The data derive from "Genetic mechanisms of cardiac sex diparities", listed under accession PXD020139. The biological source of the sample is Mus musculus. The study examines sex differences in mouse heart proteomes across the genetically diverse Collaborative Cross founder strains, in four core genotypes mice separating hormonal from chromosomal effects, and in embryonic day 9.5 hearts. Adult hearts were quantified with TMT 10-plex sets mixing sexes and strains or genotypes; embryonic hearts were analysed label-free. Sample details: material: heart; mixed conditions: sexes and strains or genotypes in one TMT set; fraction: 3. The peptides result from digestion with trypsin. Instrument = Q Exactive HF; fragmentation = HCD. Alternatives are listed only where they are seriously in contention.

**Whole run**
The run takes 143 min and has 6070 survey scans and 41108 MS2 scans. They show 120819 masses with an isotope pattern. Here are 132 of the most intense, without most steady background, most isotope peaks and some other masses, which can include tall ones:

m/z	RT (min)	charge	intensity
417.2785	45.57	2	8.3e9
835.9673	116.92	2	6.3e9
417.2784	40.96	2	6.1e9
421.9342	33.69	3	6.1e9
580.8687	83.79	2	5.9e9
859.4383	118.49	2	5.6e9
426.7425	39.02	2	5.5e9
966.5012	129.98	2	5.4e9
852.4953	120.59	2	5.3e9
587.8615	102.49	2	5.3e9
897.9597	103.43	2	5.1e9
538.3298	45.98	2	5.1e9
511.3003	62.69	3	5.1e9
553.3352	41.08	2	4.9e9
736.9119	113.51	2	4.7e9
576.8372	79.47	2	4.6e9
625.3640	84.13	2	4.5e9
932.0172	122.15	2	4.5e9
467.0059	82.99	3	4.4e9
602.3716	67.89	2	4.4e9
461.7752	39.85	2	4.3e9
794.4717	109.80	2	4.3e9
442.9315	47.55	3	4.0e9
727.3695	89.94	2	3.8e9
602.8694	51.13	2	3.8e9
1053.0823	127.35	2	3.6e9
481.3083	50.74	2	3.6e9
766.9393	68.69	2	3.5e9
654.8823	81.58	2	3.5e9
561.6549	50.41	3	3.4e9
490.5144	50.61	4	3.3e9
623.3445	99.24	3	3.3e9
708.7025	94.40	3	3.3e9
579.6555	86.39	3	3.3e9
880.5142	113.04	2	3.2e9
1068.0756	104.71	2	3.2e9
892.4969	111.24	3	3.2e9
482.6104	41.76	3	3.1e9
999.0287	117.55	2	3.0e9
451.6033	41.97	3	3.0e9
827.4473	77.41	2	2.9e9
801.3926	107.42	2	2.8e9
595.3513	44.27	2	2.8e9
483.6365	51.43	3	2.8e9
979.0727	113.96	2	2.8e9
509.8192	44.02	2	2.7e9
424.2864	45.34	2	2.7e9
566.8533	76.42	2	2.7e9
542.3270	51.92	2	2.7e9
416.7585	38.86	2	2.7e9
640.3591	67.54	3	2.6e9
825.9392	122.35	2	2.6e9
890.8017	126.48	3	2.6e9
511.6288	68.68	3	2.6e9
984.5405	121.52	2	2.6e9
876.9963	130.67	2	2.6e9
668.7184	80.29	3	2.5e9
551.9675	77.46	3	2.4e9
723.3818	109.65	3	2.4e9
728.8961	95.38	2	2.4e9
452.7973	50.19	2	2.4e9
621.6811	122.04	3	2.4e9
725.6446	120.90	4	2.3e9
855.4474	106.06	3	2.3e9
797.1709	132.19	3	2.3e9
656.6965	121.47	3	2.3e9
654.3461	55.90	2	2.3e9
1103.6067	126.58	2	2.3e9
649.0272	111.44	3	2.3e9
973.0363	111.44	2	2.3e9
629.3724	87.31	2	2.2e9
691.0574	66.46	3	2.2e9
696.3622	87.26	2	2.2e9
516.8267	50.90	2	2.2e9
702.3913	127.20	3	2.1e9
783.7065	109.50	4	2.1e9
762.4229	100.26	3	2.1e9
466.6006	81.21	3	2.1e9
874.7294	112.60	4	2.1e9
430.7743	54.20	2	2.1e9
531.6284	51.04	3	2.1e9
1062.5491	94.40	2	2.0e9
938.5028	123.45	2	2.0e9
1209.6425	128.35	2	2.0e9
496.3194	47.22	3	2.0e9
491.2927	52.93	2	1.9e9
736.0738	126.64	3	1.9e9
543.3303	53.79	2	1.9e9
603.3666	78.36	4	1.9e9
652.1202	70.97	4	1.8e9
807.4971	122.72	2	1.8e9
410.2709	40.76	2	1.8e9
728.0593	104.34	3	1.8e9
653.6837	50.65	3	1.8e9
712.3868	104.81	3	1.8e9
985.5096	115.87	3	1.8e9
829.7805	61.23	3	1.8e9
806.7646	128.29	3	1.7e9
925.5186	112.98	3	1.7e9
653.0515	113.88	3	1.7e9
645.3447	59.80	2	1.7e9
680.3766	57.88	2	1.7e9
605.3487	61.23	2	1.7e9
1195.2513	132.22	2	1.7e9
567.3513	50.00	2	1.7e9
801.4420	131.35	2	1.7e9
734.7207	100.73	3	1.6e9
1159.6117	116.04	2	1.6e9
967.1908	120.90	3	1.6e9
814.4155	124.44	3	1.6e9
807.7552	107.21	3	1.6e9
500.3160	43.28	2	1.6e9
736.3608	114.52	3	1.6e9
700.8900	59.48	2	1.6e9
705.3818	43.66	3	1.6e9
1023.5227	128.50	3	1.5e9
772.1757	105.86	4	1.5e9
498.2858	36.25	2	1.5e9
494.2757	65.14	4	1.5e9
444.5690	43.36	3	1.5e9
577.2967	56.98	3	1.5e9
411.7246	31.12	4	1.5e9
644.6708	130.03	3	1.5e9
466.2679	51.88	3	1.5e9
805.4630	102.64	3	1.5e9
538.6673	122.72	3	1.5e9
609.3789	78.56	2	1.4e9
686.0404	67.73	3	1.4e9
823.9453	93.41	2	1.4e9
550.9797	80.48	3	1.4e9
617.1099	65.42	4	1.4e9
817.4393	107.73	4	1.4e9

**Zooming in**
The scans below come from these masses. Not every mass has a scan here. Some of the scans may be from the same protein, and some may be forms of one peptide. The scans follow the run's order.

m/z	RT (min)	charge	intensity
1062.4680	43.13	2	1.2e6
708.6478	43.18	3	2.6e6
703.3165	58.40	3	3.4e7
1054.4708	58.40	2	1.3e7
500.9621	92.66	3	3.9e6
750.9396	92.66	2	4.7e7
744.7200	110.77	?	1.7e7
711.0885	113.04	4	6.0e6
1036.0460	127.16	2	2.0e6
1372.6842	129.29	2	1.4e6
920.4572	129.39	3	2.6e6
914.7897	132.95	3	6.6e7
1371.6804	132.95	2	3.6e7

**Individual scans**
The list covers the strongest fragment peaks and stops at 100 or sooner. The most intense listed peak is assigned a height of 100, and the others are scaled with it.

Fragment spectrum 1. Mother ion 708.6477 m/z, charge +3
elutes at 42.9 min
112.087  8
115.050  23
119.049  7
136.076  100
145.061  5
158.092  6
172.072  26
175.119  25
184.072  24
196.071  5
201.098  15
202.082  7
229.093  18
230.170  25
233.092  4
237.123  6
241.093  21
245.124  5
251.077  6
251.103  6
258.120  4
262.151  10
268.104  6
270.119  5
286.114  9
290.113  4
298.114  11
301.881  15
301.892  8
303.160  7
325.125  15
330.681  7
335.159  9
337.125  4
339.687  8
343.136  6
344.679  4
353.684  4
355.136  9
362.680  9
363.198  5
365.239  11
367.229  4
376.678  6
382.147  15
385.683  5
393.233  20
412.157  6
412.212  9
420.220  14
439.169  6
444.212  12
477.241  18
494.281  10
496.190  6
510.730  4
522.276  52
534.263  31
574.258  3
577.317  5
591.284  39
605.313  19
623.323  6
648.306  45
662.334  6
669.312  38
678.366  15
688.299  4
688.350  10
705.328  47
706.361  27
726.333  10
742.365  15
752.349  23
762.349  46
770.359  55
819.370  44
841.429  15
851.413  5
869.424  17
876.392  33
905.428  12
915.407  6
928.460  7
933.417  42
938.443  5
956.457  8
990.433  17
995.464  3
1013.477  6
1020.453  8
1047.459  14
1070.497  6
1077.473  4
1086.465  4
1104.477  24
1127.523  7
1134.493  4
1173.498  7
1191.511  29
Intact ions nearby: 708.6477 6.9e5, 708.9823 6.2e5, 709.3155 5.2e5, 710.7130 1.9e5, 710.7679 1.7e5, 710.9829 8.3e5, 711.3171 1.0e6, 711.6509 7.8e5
What each peak is: 175.119 -> y1 +R; 262.151 -> y2 +S; 363.198 -> y3 +T; 420.220 -> y4 +G; 477.241 -> y5 +G; 534.263 -> y6 +G; 591.284 -> y7 +G; 648.306 -> y8 +G; 705.328 -> y9 +G; 762.349 -> y10 +G; 819.370 -> y11 +G; 876.392 -> y12 +G; 990.433 -> y14 +GG; 1047.459 -> y15 +G; 1104.477 -> y16 +G; 393.233 -> b1 +[+229.1629]-Y; 522.276 -> b2 +E; 669.312 -> b3 +M[+15.9949]; 770.359 -> b4 +T; 933.417 -> b5 +Y; 1020.453 -> b6 +S; 1077.473 -> b7 +G; 1134.493 -> b8 +G; 1191.511 -> b9 +G; 158.092 -> y1-NH3; 245.124 -> y2-NH3; 574.258 -> y7-NH3; 688.299 -> y9-NH3; 1086.465 -> y16-H2O; 605.313 -> b3-CH4SO; 706.361 -> b4-CH4SO; 752.349 -> b4-H2O; 869.424 -> b5-CH4SO; 915.407 -> b5-H2O; 956.457 -> b6-CH4SO; 1013.477 -> b7-CH4SO; 1070.497 -> b8-CH4SO; 1127.523 -> b9-CH4SO; 1173.498 -> b9-H2O; 365.239 -> a1; 494.281 -> a2; 742.365 -> a4; 905.428 -> a5; 115.050 -> int. GG; 145.061 -> int. SG; 172.072 -> int. GGG; 184.072 -> int. SGG-H2O; 202.082 -> int. SGG; 229.093 -> int. GGGG; 233.092 -> int. YS-H2O; 251.103 -> int. YS; 412.157 -> int. M[+15.9949]TY; 112.087 -> Imm-R-NH3; 136.076 -> Imm-Y; 230.170 -> whole tag
Potential peptides:
* [+229.1629]-YEM[+15.9949]TYSGGGGGGGGGGGGGTSR: 99%
Source protein: Desmoplakin (Dsp, E9Q557)

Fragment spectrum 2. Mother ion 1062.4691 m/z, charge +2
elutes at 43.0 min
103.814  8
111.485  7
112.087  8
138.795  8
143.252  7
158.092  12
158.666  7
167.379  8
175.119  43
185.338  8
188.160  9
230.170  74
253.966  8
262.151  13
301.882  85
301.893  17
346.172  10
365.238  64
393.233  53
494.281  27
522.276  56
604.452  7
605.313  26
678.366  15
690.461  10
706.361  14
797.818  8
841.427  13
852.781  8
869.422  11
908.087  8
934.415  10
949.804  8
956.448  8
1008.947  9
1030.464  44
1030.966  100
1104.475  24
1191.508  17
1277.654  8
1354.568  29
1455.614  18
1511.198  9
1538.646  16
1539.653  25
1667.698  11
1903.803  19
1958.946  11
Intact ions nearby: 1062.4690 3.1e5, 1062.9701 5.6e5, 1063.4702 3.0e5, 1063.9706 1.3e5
Same neutral mass as scan 1, at another charge and at about the same time. Shared peaks include that scan's b1, b2, b9, y1, y2 and y16.
What each peak is: 175.119 -> y1 +R; 262.151 -> y2 +S; 1104.475 -> y16; 1354.568 -> y18 +YS; 1455.614 -> y19 +T; 393.233 -> b1 +[+229.1629]-Y; 522.276 -> b2 +E; 1191.508 -> b9; 158.092 -> y1-NH3; 346.172 -> y3-NH3; 1538.646 -> y20-CH4SO; 1667.698 -> y21-CH4SO; 605.313 -> b3-CH4SO; 706.361 -> b4-CH4SO; 869.422 -> b5-CH4SO; 956.448 -> b6-CH4SO; 365.238 -> a1; 494.281 -> a2; 1030.464 -> precursor-CH4SO 2+; 112.087 -> Imm-R-NH3; 230.170 -> whole tag; 1030.966 -> precursor-CH4SO 2+ isotope; 1539.653 -> y20-CH4SO isotope
Potential peptides:
* [+229.1629]-YEM[+15.9949]TYSGGGGGGGGGGGGGTSR: 90%
Source protein: Desmoplakin (Dsp, E9Q557)

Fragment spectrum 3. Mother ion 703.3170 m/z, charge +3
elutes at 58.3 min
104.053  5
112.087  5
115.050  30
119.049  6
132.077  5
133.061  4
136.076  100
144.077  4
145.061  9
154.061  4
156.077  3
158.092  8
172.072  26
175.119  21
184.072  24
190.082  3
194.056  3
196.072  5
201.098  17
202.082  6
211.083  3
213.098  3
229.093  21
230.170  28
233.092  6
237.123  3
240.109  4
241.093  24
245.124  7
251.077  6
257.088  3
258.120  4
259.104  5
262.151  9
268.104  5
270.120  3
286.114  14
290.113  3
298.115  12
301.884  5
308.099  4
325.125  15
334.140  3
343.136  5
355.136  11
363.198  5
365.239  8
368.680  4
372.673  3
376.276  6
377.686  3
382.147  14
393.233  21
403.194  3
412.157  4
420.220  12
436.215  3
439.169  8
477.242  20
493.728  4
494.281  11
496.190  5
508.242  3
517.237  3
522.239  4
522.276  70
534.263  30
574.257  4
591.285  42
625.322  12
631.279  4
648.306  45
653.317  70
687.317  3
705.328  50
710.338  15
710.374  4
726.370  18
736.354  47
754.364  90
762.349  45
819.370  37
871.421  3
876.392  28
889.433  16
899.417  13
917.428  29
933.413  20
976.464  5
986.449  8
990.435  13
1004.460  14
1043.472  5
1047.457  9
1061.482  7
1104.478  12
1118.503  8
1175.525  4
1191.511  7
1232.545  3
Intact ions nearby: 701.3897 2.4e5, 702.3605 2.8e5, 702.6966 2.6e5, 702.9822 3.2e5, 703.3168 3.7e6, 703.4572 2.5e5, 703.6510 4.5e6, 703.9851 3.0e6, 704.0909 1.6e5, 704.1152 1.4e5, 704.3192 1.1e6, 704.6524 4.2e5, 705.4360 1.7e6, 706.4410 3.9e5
Against scan 1, the neutral mass is about 15.99 Da lighter. Recurring here: that scan's y8, y9, y10, y11, y12, y14, y15 and y16. Shifted by that mass: that scan's b3 to 653.317, b4 to 754.364, b5 to 917.428, b6 to 1004.460, b7 to 1061.482.
What each peak is: 175.119 -> y1 +R; 262.151 -> y2 +S; 363.198 -> y3 +T; 420.220 -> y4 +G; 477.242 -> y5 +G; 534.263 -> y6 +G; 591.285 -> y7 +G; 648.306 -> y8 +G; 705.328 -> y9 +G; 762.349 -> y10 +G; 819.370 -> y11 +G; 876.392 -> y12 +G; 933.413 -> y13 +G; 990.435 -> y14 +G; 1047.457 -> y15 +G; 1104.478 -> y16 +G; 1191.511 -> y17 +S; 393.233 -> b1 +[+229.1629]-Y; 522.276 -> b2 +E; 653.317 -> b3 +M; 754.364 -> b4 +T; 917.428 -> b5 +Y; 1004.460 -> b6 +S; 1061.482 -> b7 +G; 1118.503 -> b8 +G; 1175.525 -> b9 +G; 1232.545 -> b10 +G; 158.092 -> y1-NH3; 245.124 -> y2-NH3; 403.194 -> y4-NH3; 517.237 -> y6-NH3; 574.257 -> y7-NH3; 631.279 -> y8-NH3; 687.317 -> y9-H2O; 372.673 -> y10-H2O 2+; 736.354 -> b4-H2O; 899.417 -> b5-H2O; 986.449 -> b6-H2O; 1043.472 -> b7-H2O; 365.239 -> a1; 494.281 -> a2; 625.322 -> a3; 726.370 -> a4; 889.433 -> a5; 976.464 -> a6; 115.050 -> int. GG; 145.061 -> int. SG; 172.072 -> int. GGG; 184.072 -> int. SGG-H2O; 202.082 -> int. SGG; 229.093 -> int. GGGG; 259.104 -> int. SGGG; 104.053 -> Imm-M; 112.087 -> Imm-R-NH3; 136.076 -> Imm-Y; 230.170 -> whole tag
Potential peptides:
* [+229.1629]-YEMTYSGGGGGGGGGGGGGTSR: 99%
Source protein: Desmoplakin (Dsp, E9Q557)

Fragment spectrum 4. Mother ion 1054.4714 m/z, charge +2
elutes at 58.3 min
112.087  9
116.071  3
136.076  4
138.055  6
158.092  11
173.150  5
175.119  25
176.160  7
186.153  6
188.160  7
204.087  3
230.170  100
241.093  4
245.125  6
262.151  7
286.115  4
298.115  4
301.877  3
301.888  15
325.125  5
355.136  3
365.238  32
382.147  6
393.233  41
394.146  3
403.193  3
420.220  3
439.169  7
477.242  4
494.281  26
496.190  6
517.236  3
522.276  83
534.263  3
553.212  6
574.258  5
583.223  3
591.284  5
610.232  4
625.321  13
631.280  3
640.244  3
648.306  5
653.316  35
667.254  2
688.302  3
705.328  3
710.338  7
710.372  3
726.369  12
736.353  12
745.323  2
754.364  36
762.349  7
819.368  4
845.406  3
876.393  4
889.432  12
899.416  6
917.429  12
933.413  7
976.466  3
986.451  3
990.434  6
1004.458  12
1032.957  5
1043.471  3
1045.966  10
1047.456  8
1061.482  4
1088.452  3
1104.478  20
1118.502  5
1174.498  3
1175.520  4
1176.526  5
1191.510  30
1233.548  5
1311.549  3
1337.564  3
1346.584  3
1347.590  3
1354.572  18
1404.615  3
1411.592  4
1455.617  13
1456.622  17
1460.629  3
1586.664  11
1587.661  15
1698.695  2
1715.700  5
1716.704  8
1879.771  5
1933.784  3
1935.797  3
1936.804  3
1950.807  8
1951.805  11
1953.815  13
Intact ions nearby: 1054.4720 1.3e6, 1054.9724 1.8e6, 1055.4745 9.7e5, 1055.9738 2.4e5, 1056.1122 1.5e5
The same neutral mass as scan 3, in a different charge state and at about the same time. Shared peaks include that scan's y10, y11, y12, y13, y14, y15, y16 and y17.
What each peak is: 175.119 -> y1 +R; 262.151 -> y2 +S; 420.220 -> y4 +GT; 477.242 -> y5 +G; 534.263 -> y6 +G; 591.284 -> y7 +G; 648.306 -> y8 +G; 705.328 -> y9 +G; 762.349 -> y10 +G; 819.368 -> y11 +G; 876.393 -> y12 +G; 933.413 -> y13 +G; 990.434 -> y14 +G; 1047.456 -> y15 +G; 1104.478 -> y16 +G; 1191.510 -> y17 +S; 1354.572 -> y18 +Y; 1455.617 -> y19 +T; 1586.664 -> y20 +M; 1715.700 -> y21 +E; 393.233 -> b1 +[+229.1629]-Y; 522.276 -> b2 +E; 653.316 -> b3 +M; 754.364 -> b4 +T; 917.429 -> b5 +Y; 1004.458 -> b6 +S; 1061.482 -> b7 +G; 1118.502 -> b8 +G; 1175.520 -> b9 +G; 1346.584 -> b12 +GGG; 1460.629 -> b14 +GG; 158.092 -> y1-NH3; 245.125 -> y2-NH3; 403.193 -> y4-NH3; 517.236 -> y6-NH3; 574.258 -> y7-NH3; 631.280 -> y8-NH3; 688.302 -> y9-NH3; 745.323 -> y10-NH3; 736.353 -> b4-H2O; 899.416 -> b5-H2O; 986.451 -> b6-H2O; 1043.471 -> b7-H2O; 365.238 -> a1; 494.281 -> a2; 625.321 -> a3; 726.369 -> a4; 889.432 -> a5; 976.466 -> a6; 112.087 -> Imm-R-NH3; 136.076 -> Imm-Y; 230.170 -> whole tag; 1176.526 -> b9 isotope; 1347.590 -> b12 isotope; 1456.622 -> y19 isotope; 1587.661 -> y20 isotope; 1716.704 -> y21 isotope
Potential peptides:
* [+229.1629]-YEMTYSGGGGGGGGGGGGGTSR: 99%
Source protein: Desmoplakin (Dsp, E9Q557)

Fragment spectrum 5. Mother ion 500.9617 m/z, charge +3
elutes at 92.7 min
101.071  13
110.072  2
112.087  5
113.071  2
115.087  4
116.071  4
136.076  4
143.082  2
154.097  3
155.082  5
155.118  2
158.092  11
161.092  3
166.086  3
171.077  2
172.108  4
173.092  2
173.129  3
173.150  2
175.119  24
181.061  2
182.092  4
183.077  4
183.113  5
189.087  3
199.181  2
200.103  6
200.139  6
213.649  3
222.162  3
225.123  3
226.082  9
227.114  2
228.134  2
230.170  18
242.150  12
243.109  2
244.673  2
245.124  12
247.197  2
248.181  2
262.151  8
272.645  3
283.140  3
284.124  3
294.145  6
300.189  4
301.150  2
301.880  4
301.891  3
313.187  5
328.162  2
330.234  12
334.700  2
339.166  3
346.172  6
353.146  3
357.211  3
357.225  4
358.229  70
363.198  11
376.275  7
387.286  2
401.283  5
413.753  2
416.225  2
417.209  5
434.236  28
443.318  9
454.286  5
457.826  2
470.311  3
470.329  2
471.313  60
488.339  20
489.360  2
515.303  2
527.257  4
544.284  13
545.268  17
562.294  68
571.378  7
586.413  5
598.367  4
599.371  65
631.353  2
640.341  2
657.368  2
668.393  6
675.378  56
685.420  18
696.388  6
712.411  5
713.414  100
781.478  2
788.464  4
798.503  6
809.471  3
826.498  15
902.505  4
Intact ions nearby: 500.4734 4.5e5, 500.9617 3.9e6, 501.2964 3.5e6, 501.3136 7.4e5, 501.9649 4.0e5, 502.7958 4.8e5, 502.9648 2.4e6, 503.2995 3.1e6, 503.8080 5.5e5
What each peak is: 175.119 -> y1 +R; 262.151 -> y2 +S; 363.198 -> y3 +T; 434.236 -> y4 +A; 562.294 -> y5 +Q; 675.378 -> y6 +I; 788.464 -> y7 +I; 902.505 -> y8 +N; 358.229 -> b1 +[+229.1629]-Q; 471.313 -> b2 +L; 599.371 -> b3 +Q; 713.414 -> b4 +N; 826.498 -> b5 +I; 158.092 -> y1-NH3; 245.124 -> y2-NH3; 346.172 -> y3-NH3; 416.225 -> y4-H2O; 417.209 -> y4-NH3; 544.284 -> y5-H2O; 545.268 -> y5-NH3; 272.645 -> y5-H2O 2+; 657.368 -> y6-H2O; 454.286 -> b2-NH3; 696.388 -> b4-NH3; 809.471 -> b5-NH3; 330.234 -> a1; 443.318 -> a2; 571.378 -> a3; 685.420 -> a4; 798.503 -> a5; 155.082 -> int. AT-H2O; 161.092 -> int. TS-CO; 171.077 -> int. TS-H2O; 172.108 -> int. QA-CO; 173.092 -> int. AT; 189.087 -> int. TS; 200.103 -> int. QA; 200.139 -> int. NI-CO; 228.134 -> int. NI; 242.150 -> int. LQ; 243.109 -> int. QN; 283.140 -> int. QAT-H2O; 301.150 -> int. QAT; 313.187 -> int. IQA; 101.071 -> Imm-Q; 112.087 -> Imm-R-NH3; 230.170 -> whole tag
Potential peptides:
* [+229.1629]-QLQNIIQATSR: 99%
Source protein: Desmoplakin (Dsp, E9Q557)

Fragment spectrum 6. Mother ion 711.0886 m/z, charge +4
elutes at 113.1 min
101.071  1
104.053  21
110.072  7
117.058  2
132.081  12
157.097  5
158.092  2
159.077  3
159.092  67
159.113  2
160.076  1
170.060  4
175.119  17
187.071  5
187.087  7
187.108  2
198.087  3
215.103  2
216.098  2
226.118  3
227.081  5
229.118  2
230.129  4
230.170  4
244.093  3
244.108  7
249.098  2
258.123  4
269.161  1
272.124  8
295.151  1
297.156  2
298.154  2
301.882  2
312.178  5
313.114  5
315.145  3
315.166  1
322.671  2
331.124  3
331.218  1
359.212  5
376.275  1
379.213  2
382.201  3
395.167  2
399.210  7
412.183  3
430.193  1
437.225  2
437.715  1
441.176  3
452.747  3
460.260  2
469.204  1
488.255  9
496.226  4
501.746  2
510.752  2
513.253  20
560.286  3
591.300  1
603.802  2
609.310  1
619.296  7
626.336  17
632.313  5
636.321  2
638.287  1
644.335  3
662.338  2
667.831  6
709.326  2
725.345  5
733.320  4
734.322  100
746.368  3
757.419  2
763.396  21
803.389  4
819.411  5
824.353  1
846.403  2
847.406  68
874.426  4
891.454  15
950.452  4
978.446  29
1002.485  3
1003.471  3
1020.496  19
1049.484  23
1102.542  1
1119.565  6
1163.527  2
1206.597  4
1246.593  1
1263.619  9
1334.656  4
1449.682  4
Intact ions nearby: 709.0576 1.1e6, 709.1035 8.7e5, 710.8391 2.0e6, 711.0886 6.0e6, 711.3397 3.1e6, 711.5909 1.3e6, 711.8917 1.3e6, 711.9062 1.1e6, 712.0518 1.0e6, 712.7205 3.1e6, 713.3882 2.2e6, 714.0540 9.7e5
What each peak is: 175.119 -> y1 +R; 312.178 -> y2 +H; 399.210 -> y3 +S; 513.253 -> y4 +N; 626.336 -> y5 +I; 763.396 -> y6 +H; 382.201 -> y6 2+; 891.454 -> y7 +Q; 1020.496 -> y8 +E; 510.752 -> y8 2+; 1119.565 -> y9 +V; 560.286 -> y9 2+; 1206.597 -> y10 +S; 603.802 -> y10 2+; 1263.619 -> y11 +G; 632.313 -> y11 2+; 1334.656 -> y12 +A; 667.831 -> y12 2+; 1449.682 -> y13 +D; 725.345 -> y13 2+; 803.389 -> y15 2+ +GV; 359.212 -> b1 +[+229.1629]-E; 488.255 -> b2 +E; 619.296 -> b3 +M; 734.322 -> b4 +D; 847.406 -> b5 +L; 978.446 -> b6 +M; 1049.484 -> b7 +A; 158.092 -> y1-NH3; 295.151 -> y2-NH3; 496.226 -> y4-NH3; 609.310 -> y5-NH3; 746.368 -> y6-NH3; 874.426 -> y7-NH3; 437.225 -> y7-H2O 2+; 437.715 -> y7-NH3 2+; 1002.485 -> y8-H2O; 1003.471 -> y8-NH3; 501.746 -> y8-H2O 2+; 1102.542 -> y9-NH3; 1246.593 -> y11-NH3; 331.218 -> a1; 460.260 -> a2; 591.300 -> a3; 819.411 -> a5; 950.452 -> a6; 157.097 -> int. GV; 159.077 -> int. DA-CO; 159.113 -> int. SV-CO; 187.071 -> int. DA; 187.108 -> int. SV; 198.087 -> int. AGS-H2O; 215.103 -> int. VD; 216.098 -> int. AGS; 229.118 -> int. DL; 230.129 -> int. AW-CO; 244.093 -> int. DAG; 244.108 -> int. WG; 258.123 -> int. AW; 272.124 -> int. GVD; 297.156 -> int. INS-H2O; 315.145 -> int. AWG; 315.166 -> int. INS; 331.124 -> int. DAGS; 395.167 -> int. EQH; 101.071 -> Imm-Q; 104.053 -> Imm-M; 110.072 -> Imm-H; 159.092 -> Imm-W; 230.170 -> whole tag
Potential peptides:
* [+229.1629]-EEMDLMAWGVDAGSVEQHINSHR picked at isotope +1: 99%
Source protein: Desmoplakin (Dsp, E9Q557)

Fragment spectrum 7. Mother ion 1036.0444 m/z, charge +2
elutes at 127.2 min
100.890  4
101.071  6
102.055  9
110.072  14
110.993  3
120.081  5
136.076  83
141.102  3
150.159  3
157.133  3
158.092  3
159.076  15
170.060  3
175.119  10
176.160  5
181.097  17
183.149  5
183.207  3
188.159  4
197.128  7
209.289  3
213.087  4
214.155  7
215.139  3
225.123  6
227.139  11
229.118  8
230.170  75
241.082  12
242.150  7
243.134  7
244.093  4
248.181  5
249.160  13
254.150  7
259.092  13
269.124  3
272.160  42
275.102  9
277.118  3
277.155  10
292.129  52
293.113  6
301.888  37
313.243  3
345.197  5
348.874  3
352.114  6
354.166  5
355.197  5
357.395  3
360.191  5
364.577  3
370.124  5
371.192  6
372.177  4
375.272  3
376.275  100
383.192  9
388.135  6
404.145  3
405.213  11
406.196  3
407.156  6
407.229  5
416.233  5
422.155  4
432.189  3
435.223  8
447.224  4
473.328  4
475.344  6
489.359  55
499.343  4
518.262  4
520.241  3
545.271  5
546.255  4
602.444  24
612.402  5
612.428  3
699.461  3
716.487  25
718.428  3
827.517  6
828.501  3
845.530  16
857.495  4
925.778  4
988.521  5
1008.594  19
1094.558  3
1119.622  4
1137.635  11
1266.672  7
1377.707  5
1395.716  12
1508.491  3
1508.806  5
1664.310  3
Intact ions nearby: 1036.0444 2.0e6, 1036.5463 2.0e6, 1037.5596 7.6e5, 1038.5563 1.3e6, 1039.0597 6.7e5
What each peak is: 376.275 -> y1 +K[+229.1629]; 489.359 -> y2 +L; 602.444 -> y3 +L; 716.487 -> y4 +N; 845.530 -> y5 +E; 1008.594 -> y6 +Y; 1137.635 -> y7 +E; 1266.672 -> y8 +E; 1395.716 -> y9 +E; 1508.806 -> y10 +L; 159.076 -> b2 +SA; 272.160 -> b3 +I; 435.223 -> b4 +Y; 699.461 -> y4-NH3; 827.517 -> y5-H2O; 828.501 -> y5-NH3; 1119.622 -> y7-H2O; 1377.707 -> y9-H2O; 254.150 -> b3-H2O; 545.271 -> b5-H2O; 546.255 -> b5-NH3; 407.229 -> a4; 214.155 -> int. QL-CO; 215.139 -> int. LE-CO; 225.123 -> int. LE-H2O; 241.082 -> int. EE-H2O; 242.150 -> int. QL; 243.134 -> int. LE; 244.093 -> int. EN; 249.160 -> int. IY-CO; 259.092 -> int. EE; 275.102 -> int. EY-H2O; 277.155 -> int. IY; 292.129 -> int. YQ; 293.113 -> int. EY; 354.166 -> int. LEE-H2O; 370.124 -> int. EEE-H2O; 371.192 -> int. QLE; 372.177 -> int. LEE; 388.135 -> int. EEE; 404.145 -> int. EEY-H2O; 405.213 -> int. IYQ; 407.156 -> int. YEN; 422.155 -> int. EEY; 520.241 -> int. YENL; 101.071 -> Imm-Q; 102.055 -> Imm-E; 136.076 -> Imm-Y; 230.170 -> whole tag
Potential peptides:
* SAIYQLEEEYENLLK[+229.1629]: 99%
Source protein: Desmoplakin (Dsp, E9Q557)

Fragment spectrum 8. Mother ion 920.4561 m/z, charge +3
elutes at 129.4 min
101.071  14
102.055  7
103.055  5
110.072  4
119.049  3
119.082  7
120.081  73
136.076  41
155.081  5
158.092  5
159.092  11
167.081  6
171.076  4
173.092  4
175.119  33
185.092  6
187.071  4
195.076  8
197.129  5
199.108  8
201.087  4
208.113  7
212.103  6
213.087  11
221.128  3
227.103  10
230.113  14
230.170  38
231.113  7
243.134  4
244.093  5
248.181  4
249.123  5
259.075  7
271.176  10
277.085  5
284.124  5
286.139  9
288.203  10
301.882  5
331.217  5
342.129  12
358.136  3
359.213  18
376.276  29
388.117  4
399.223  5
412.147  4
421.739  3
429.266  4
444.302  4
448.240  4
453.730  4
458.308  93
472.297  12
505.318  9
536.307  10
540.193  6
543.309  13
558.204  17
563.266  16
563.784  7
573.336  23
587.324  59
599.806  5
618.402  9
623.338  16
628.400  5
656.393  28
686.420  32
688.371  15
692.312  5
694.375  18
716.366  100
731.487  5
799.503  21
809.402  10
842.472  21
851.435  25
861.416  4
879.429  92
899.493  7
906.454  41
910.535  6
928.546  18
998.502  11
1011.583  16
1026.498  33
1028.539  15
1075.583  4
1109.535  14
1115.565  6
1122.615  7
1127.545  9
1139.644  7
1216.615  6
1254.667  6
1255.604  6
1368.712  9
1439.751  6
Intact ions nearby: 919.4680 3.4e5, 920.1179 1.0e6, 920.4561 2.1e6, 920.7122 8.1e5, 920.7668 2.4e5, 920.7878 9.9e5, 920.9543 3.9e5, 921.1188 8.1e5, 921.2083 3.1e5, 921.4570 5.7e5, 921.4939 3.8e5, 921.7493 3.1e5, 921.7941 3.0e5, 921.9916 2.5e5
What each peak is: 175.119 -> y1 +R; 288.203 -> y2 +I; 458.308 -> y4 +GL; 573.336 -> y5 +D; 686.420 -> y6 +I; 799.503 -> y7 +I; 928.546 -> y8 +E; 1075.583 -> y9 +M[+15.9949]; 359.213 -> b1 +[+229.1629]-E; 472.297 -> b2 +L; 587.324 -> b3 +D; 716.366 -> b4 +E; 879.429 -> b5 +Y; 1026.498 -> b6 +F; 1127.545 -> b7 +T; 1255.604 -> b8 +Q; 158.092 -> y1-NH3; 271.176 -> y2-NH3; 910.535 -> y8-H2O; 1011.583 -> y9-CH4SO; 1139.644 -> y10-CH4SO; 1254.667 -> y11-CH4SO; 1368.712 -> y12-CH4SO; 1439.751 -> y13-CH4SO; 861.416 -> b5-H2O; 1109.535 -> b7-H2O; 331.217 -> a1; 444.302 -> a2; 688.371 -> a4; 851.435 -> a5; 998.502 -> a6; 212.103 -> int. TQ-H2O; 221.128 -> int. FT-CO; 230.113 -> int. TQ; 231.113 -> int. FT-H2O; 243.134 -> int. EI; 244.093 -> int. DQ; 249.123 -> int. FT; 259.075 -> int. M[+15.9949]E-H2O; 277.085 -> int. M[+15.9949]E; 286.139 -> int. IDG; 358.136 -> int. NDQ; 399.223 -> int. IIDG; 101.071 -> Imm-Q; 102.055 -> Imm-E; 120.081 -> Imm-F; 136.076 -> Imm-Y; 230.170 -> whole tag
Potential peptides:
* [+229.1629]-ELDEYFTQANDQM[+15.9949]EIIDGLIR picked at isotope +1: 99%
Source protein: Desmoplakin (Dsp, E9Q557)

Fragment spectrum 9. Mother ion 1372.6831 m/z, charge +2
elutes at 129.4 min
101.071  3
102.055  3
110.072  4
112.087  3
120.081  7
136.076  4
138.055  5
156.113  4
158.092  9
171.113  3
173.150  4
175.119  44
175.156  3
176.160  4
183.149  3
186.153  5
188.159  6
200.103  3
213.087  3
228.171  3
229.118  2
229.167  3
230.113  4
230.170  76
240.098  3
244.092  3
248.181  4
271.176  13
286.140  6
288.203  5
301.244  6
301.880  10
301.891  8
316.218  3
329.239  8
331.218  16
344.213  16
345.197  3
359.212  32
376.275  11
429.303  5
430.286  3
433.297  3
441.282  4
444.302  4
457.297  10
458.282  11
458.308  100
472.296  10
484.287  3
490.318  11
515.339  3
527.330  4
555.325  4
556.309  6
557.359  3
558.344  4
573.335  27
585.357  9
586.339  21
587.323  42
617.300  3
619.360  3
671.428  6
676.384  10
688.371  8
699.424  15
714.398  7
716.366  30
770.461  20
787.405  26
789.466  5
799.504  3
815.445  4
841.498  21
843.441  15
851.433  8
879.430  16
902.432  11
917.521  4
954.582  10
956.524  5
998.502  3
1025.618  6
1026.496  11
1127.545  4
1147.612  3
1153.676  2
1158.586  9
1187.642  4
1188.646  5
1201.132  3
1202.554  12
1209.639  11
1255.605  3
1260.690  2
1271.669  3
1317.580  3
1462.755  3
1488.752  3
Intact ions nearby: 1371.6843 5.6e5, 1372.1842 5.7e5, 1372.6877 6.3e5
What each peak is: 175.119 -> y1 +R; 288.203 -> y2 +I; 458.308 -> y4 +GL; 573.335 -> y5 +D; 799.504 -> y7 +II; 1187.642 -> y10 +QME; 359.212 -> b1 +[+229.1629]-E; 472.296 -> b2 +L; 587.323 -> b3 +D; 716.366 -> b4 +E; 879.430 -> b5 +Y; 1026.496 -> b6 +F; 1127.545 -> b7 +T; 1255.605 -> b8 +Q; 158.092 -> y1-NH3; 271.176 -> y2-NH3; 441.282 -> y4-NH3; 555.325 -> y5-H2O; 556.309 -> y5-NH3; 331.218 -> a1; 444.302 -> a2; 688.371 -> a4; 851.433 -> a5; 998.502 -> a6; 171.113 -> int. GL; 200.103 -> int. QA; 229.118 -> int. LD; 230.113 -> int. TQ; 244.092 -> int. DQ; 286.140 -> int. IDG; 101.071 -> Imm-Q; 102.055 -> Imm-E; 112.087 -> Imm-R-NH3; 120.081 -> Imm-F; 136.076 -> Imm-Y; 230.170 -> whole tag; 1188.646 -> y10 isotope
Potential peptides:
* [+229.1629]-ELDEYFTQANDQMEIIDGLIR picked at isotope +2: 98%
Source protein: Desmoplakin (Dsp, E9Q557)

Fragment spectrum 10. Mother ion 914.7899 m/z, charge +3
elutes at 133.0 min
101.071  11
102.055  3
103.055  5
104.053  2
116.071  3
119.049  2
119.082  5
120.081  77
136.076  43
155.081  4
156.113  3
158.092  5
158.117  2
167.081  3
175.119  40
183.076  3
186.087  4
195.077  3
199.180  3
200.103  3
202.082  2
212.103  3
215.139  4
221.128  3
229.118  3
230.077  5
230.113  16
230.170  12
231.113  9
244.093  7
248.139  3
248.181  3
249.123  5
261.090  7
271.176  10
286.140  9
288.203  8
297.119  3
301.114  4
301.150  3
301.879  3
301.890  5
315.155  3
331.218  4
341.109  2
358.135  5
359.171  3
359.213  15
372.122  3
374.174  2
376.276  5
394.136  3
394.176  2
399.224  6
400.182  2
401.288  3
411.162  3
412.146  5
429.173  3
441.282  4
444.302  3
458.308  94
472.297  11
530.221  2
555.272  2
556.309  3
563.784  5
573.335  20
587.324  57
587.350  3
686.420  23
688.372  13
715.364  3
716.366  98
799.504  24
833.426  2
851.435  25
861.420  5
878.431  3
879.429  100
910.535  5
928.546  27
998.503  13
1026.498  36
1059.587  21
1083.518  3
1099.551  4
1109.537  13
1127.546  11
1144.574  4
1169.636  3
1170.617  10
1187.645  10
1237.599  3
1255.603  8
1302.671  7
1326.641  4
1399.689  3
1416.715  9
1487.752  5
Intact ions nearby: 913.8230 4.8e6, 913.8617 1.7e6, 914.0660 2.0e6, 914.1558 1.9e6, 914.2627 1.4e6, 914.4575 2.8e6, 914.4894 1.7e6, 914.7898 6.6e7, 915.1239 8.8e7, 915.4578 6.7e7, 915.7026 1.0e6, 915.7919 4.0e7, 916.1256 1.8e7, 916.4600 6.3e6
What each peak is: 175.119 -> y1 +R; 288.203 -> y2 +I; 401.288 -> y3 +L; 458.308 -> y4 +G; 573.335 -> y5 +D; 686.420 -> y6 +I; 799.504 -> y7 +I; 928.546 -> y8 +E; 1059.587 -> y9 +M; 1187.645 -> y10 +Q; 1302.671 -> y11 +D; 1416.715 -> y12 +N; 1487.752 -> y13 +A; 359.213 -> b1 +[+229.1629]-E; 472.297 -> b2 +L; 587.324 -> b3 +D; 716.366 -> b4 +E; 879.429 -> b5 +Y; 1026.498 -> b6 +F; 1127.546 -> b7 +T; 1255.603 -> b8 +Q; 1326.641 -> b9 +A; 158.092 -> y1-NH3; 271.176 -> y2-NH3; 441.282 -> y4-NH3; 556.309 -> y5-NH3; 910.535 -> y8-H2O; 1169.636 -> y10-H2O; 1170.617 -> y10-NH3; 1399.689 -> y12-NH3; 861.420 -> b5-H2O; 1109.537 -> b7-H2O; 1237.599 -> b8-H2O; 331.218 -> a1; 444.302 -> a2; 688.372 -> a4; 851.435 -> a5; 998.503 -> a6; 1099.551 -> a7; 186.087 -> int. AN; 200.103 -> int. QA; 202.082 -> int. ND-CO; 212.103 -> int. TQ-H2O; 221.128 -> int. FT-CO; 229.118 -> int. LD; 230.077 -> int. ND; 230.113 -> int. TQ; 231.113 -> int. FT-H2O; 244.093 -> int. DQ; 249.123 -> int. FT; 261.090 -> int. ME; 286.140 -> int. IDG; 301.114 -> int. AND; 301.150 -> int. TQA; 358.135 -> int. NDQ; 374.174 -> int. MEI; 399.224 -> int. IIDG; 429.173 -> int. QAND; 101.071 -> Imm-Q; 102.055 -> Imm-E; 104.053 -> Imm-M; 120.081 -> Imm-F; 136.076 -> Imm-Y; 230.170 -> whole tag
Potential peptides:
* [+229.1629]-ELDEYFTQANDQMEIIDGLIR: 99%
Source protein: Desmoplakin (Dsp, E9Q557)

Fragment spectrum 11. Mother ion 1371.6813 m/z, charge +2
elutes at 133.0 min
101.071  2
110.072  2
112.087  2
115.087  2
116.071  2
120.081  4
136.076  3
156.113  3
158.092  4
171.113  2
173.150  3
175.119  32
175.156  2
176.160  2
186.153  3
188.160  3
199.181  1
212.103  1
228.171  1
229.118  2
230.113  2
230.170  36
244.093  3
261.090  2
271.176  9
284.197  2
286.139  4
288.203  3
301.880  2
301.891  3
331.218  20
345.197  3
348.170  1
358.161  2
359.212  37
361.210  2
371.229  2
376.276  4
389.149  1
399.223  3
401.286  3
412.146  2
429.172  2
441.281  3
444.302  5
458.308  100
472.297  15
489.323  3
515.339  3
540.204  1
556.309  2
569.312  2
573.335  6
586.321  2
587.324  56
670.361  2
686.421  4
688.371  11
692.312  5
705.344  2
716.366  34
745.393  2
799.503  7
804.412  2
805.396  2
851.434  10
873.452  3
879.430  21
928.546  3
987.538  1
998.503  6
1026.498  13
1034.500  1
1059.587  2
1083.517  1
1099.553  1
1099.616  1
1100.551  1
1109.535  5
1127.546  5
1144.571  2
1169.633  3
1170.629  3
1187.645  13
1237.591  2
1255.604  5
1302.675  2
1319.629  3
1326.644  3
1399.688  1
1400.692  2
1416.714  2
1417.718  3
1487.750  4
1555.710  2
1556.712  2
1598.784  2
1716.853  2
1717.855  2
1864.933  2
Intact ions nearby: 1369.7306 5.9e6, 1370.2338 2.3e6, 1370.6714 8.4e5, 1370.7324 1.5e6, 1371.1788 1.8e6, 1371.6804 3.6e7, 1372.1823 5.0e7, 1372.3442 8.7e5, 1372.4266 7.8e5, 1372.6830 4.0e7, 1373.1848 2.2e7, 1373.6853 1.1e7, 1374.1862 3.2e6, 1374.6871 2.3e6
The same neutral mass as scan 10, in a different charge state and at about the same time. The peaks in common include that scan's y6, y7, y8, y9, y10, y11, y12 and y13.
What each peak is: 175.119 -> y1 +R; 288.203 -> y2 +I; 401.286 -> y3 +L; 458.308 -> y4 +G; 573.335 -> y5 +D; 686.421 -> y6 +I; 799.503 -> y7 +I; 928.546 -> y8 +E; 1059.587 -> y9 +M; 1187.645 -> y10 +Q; 1302.675 -> y11 +D; 1416.714 -> y12 +N; 1487.750 -> y13 +A; 1716.853 -> y15 +TQ; 359.212 -> b1 +[+229.1629]-E; 472.297 -> b2 +L; 587.324 -> b3 +D; 716.366 -> b4 +E; 879.430 -> b5 +Y; 1026.498 -> b6 +F; 1127.546 -> b7 +T; 1255.604 -> b8 +Q; 1326.644 -> b9 +A; 1555.710 -> b11 +ND; 158.092 -> y1-NH3; 271.176 -> y2-NH3; 441.281 -> y4-NH3; 556.309 -> y5-NH3; 1169.633 -> y10-H2O; 1170.629 -> y10-NH3; 1399.688 -> y12-NH3; 1598.784 -> y14-NH3; 569.312 -> b3-H2O; 1109.535 -> b7-H2O; 1237.591 -> b8-H2O; 331.218 -> a1; 444.302 -> a2; 688.371 -> a4; 851.434 -> a5; 998.503 -> a6; 1099.553 -> a7; 171.113 -> int. GL; 212.103 -> int. TQ-H2O; 229.118 -> int. LD; 230.113 -> int. TQ; 244.093 -> int. DQ; 261.090 -> int. ME; 284.197 -> int. GLI; 286.139 -> int. IDG; 358.161 -> int. LDE; 389.149 -> int. QME; 399.223 -> int. IIDG; 429.172 -> int. QAND; 101.071 -> Imm-Q; 112.087 -> Imm-R-NH3; 120.081 -> Imm-F; 136.076 -> Imm-Y; 230.170 -> whole tag; 1100.551 -> a7 isotope; 1400.692 -> y12-NH3 isotope; 1417.718 -> y12 isotope; 1556.712 -> b11 isotope; 1717.855 -> y15 isotope
Potential peptides:
* [+229.1629]-ELDEYFTQANDQMEIIDGLIR: 99%
Source protein: Desmoplakin (Dsp, E9Q557)

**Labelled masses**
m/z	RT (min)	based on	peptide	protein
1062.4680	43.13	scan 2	[+229.1629]-YEM[+15.9949]TYSGGGGGGGGGGGGGTSR	Dsp
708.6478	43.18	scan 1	[+229.1629]-YEM[+15.9949]TYSGGGGGGGGGGGGGTSR	Dsp
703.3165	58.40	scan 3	[+229.1629]-YEMTYSGGGGGGGGGGGGGTSR	Dsp
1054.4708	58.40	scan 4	[+229.1629]-YEMTYSGGGGGGGGGGGGGTSR	Dsp
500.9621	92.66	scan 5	[+229.1629]-QLQNIIQATSR	Dsp
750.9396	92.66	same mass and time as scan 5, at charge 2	[+229.1629]-QLQNIIQATSR	Dsp
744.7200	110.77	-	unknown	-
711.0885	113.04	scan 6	[+229.1629]-EEMDLMAWGVDAGSVEQHINSHR picked at isotope +1	Dsp
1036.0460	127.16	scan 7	SAIYQLEEEYENLLK[+229.1629]	Dsp
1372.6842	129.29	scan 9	[+229.1629]-ELDEYFTQANDQMEIIDGLIR picked at isotope +2	Dsp
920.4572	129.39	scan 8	[+229.1629]-ELDEYFTQANDQM[+15.9949]EIIDGLIR picked at isotope +1	Dsp
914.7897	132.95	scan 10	[+229.1629]-ELDEYFTQANDQMEIIDGLIR	Dsp
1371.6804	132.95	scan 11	[+229.1629]-ELDEYFTQANDQMEIIDGLIR	Dsp

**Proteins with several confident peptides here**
- Scans 1, 2, 3, 4, 5, 6, 7, 8, 9, 10 and 11: 5 peptides of Desmoplakin (Dsp, E9Q557). These scans cover residues 28-49, 118-138, 212-234, 258-272 and 283-293 of its 2883 residues.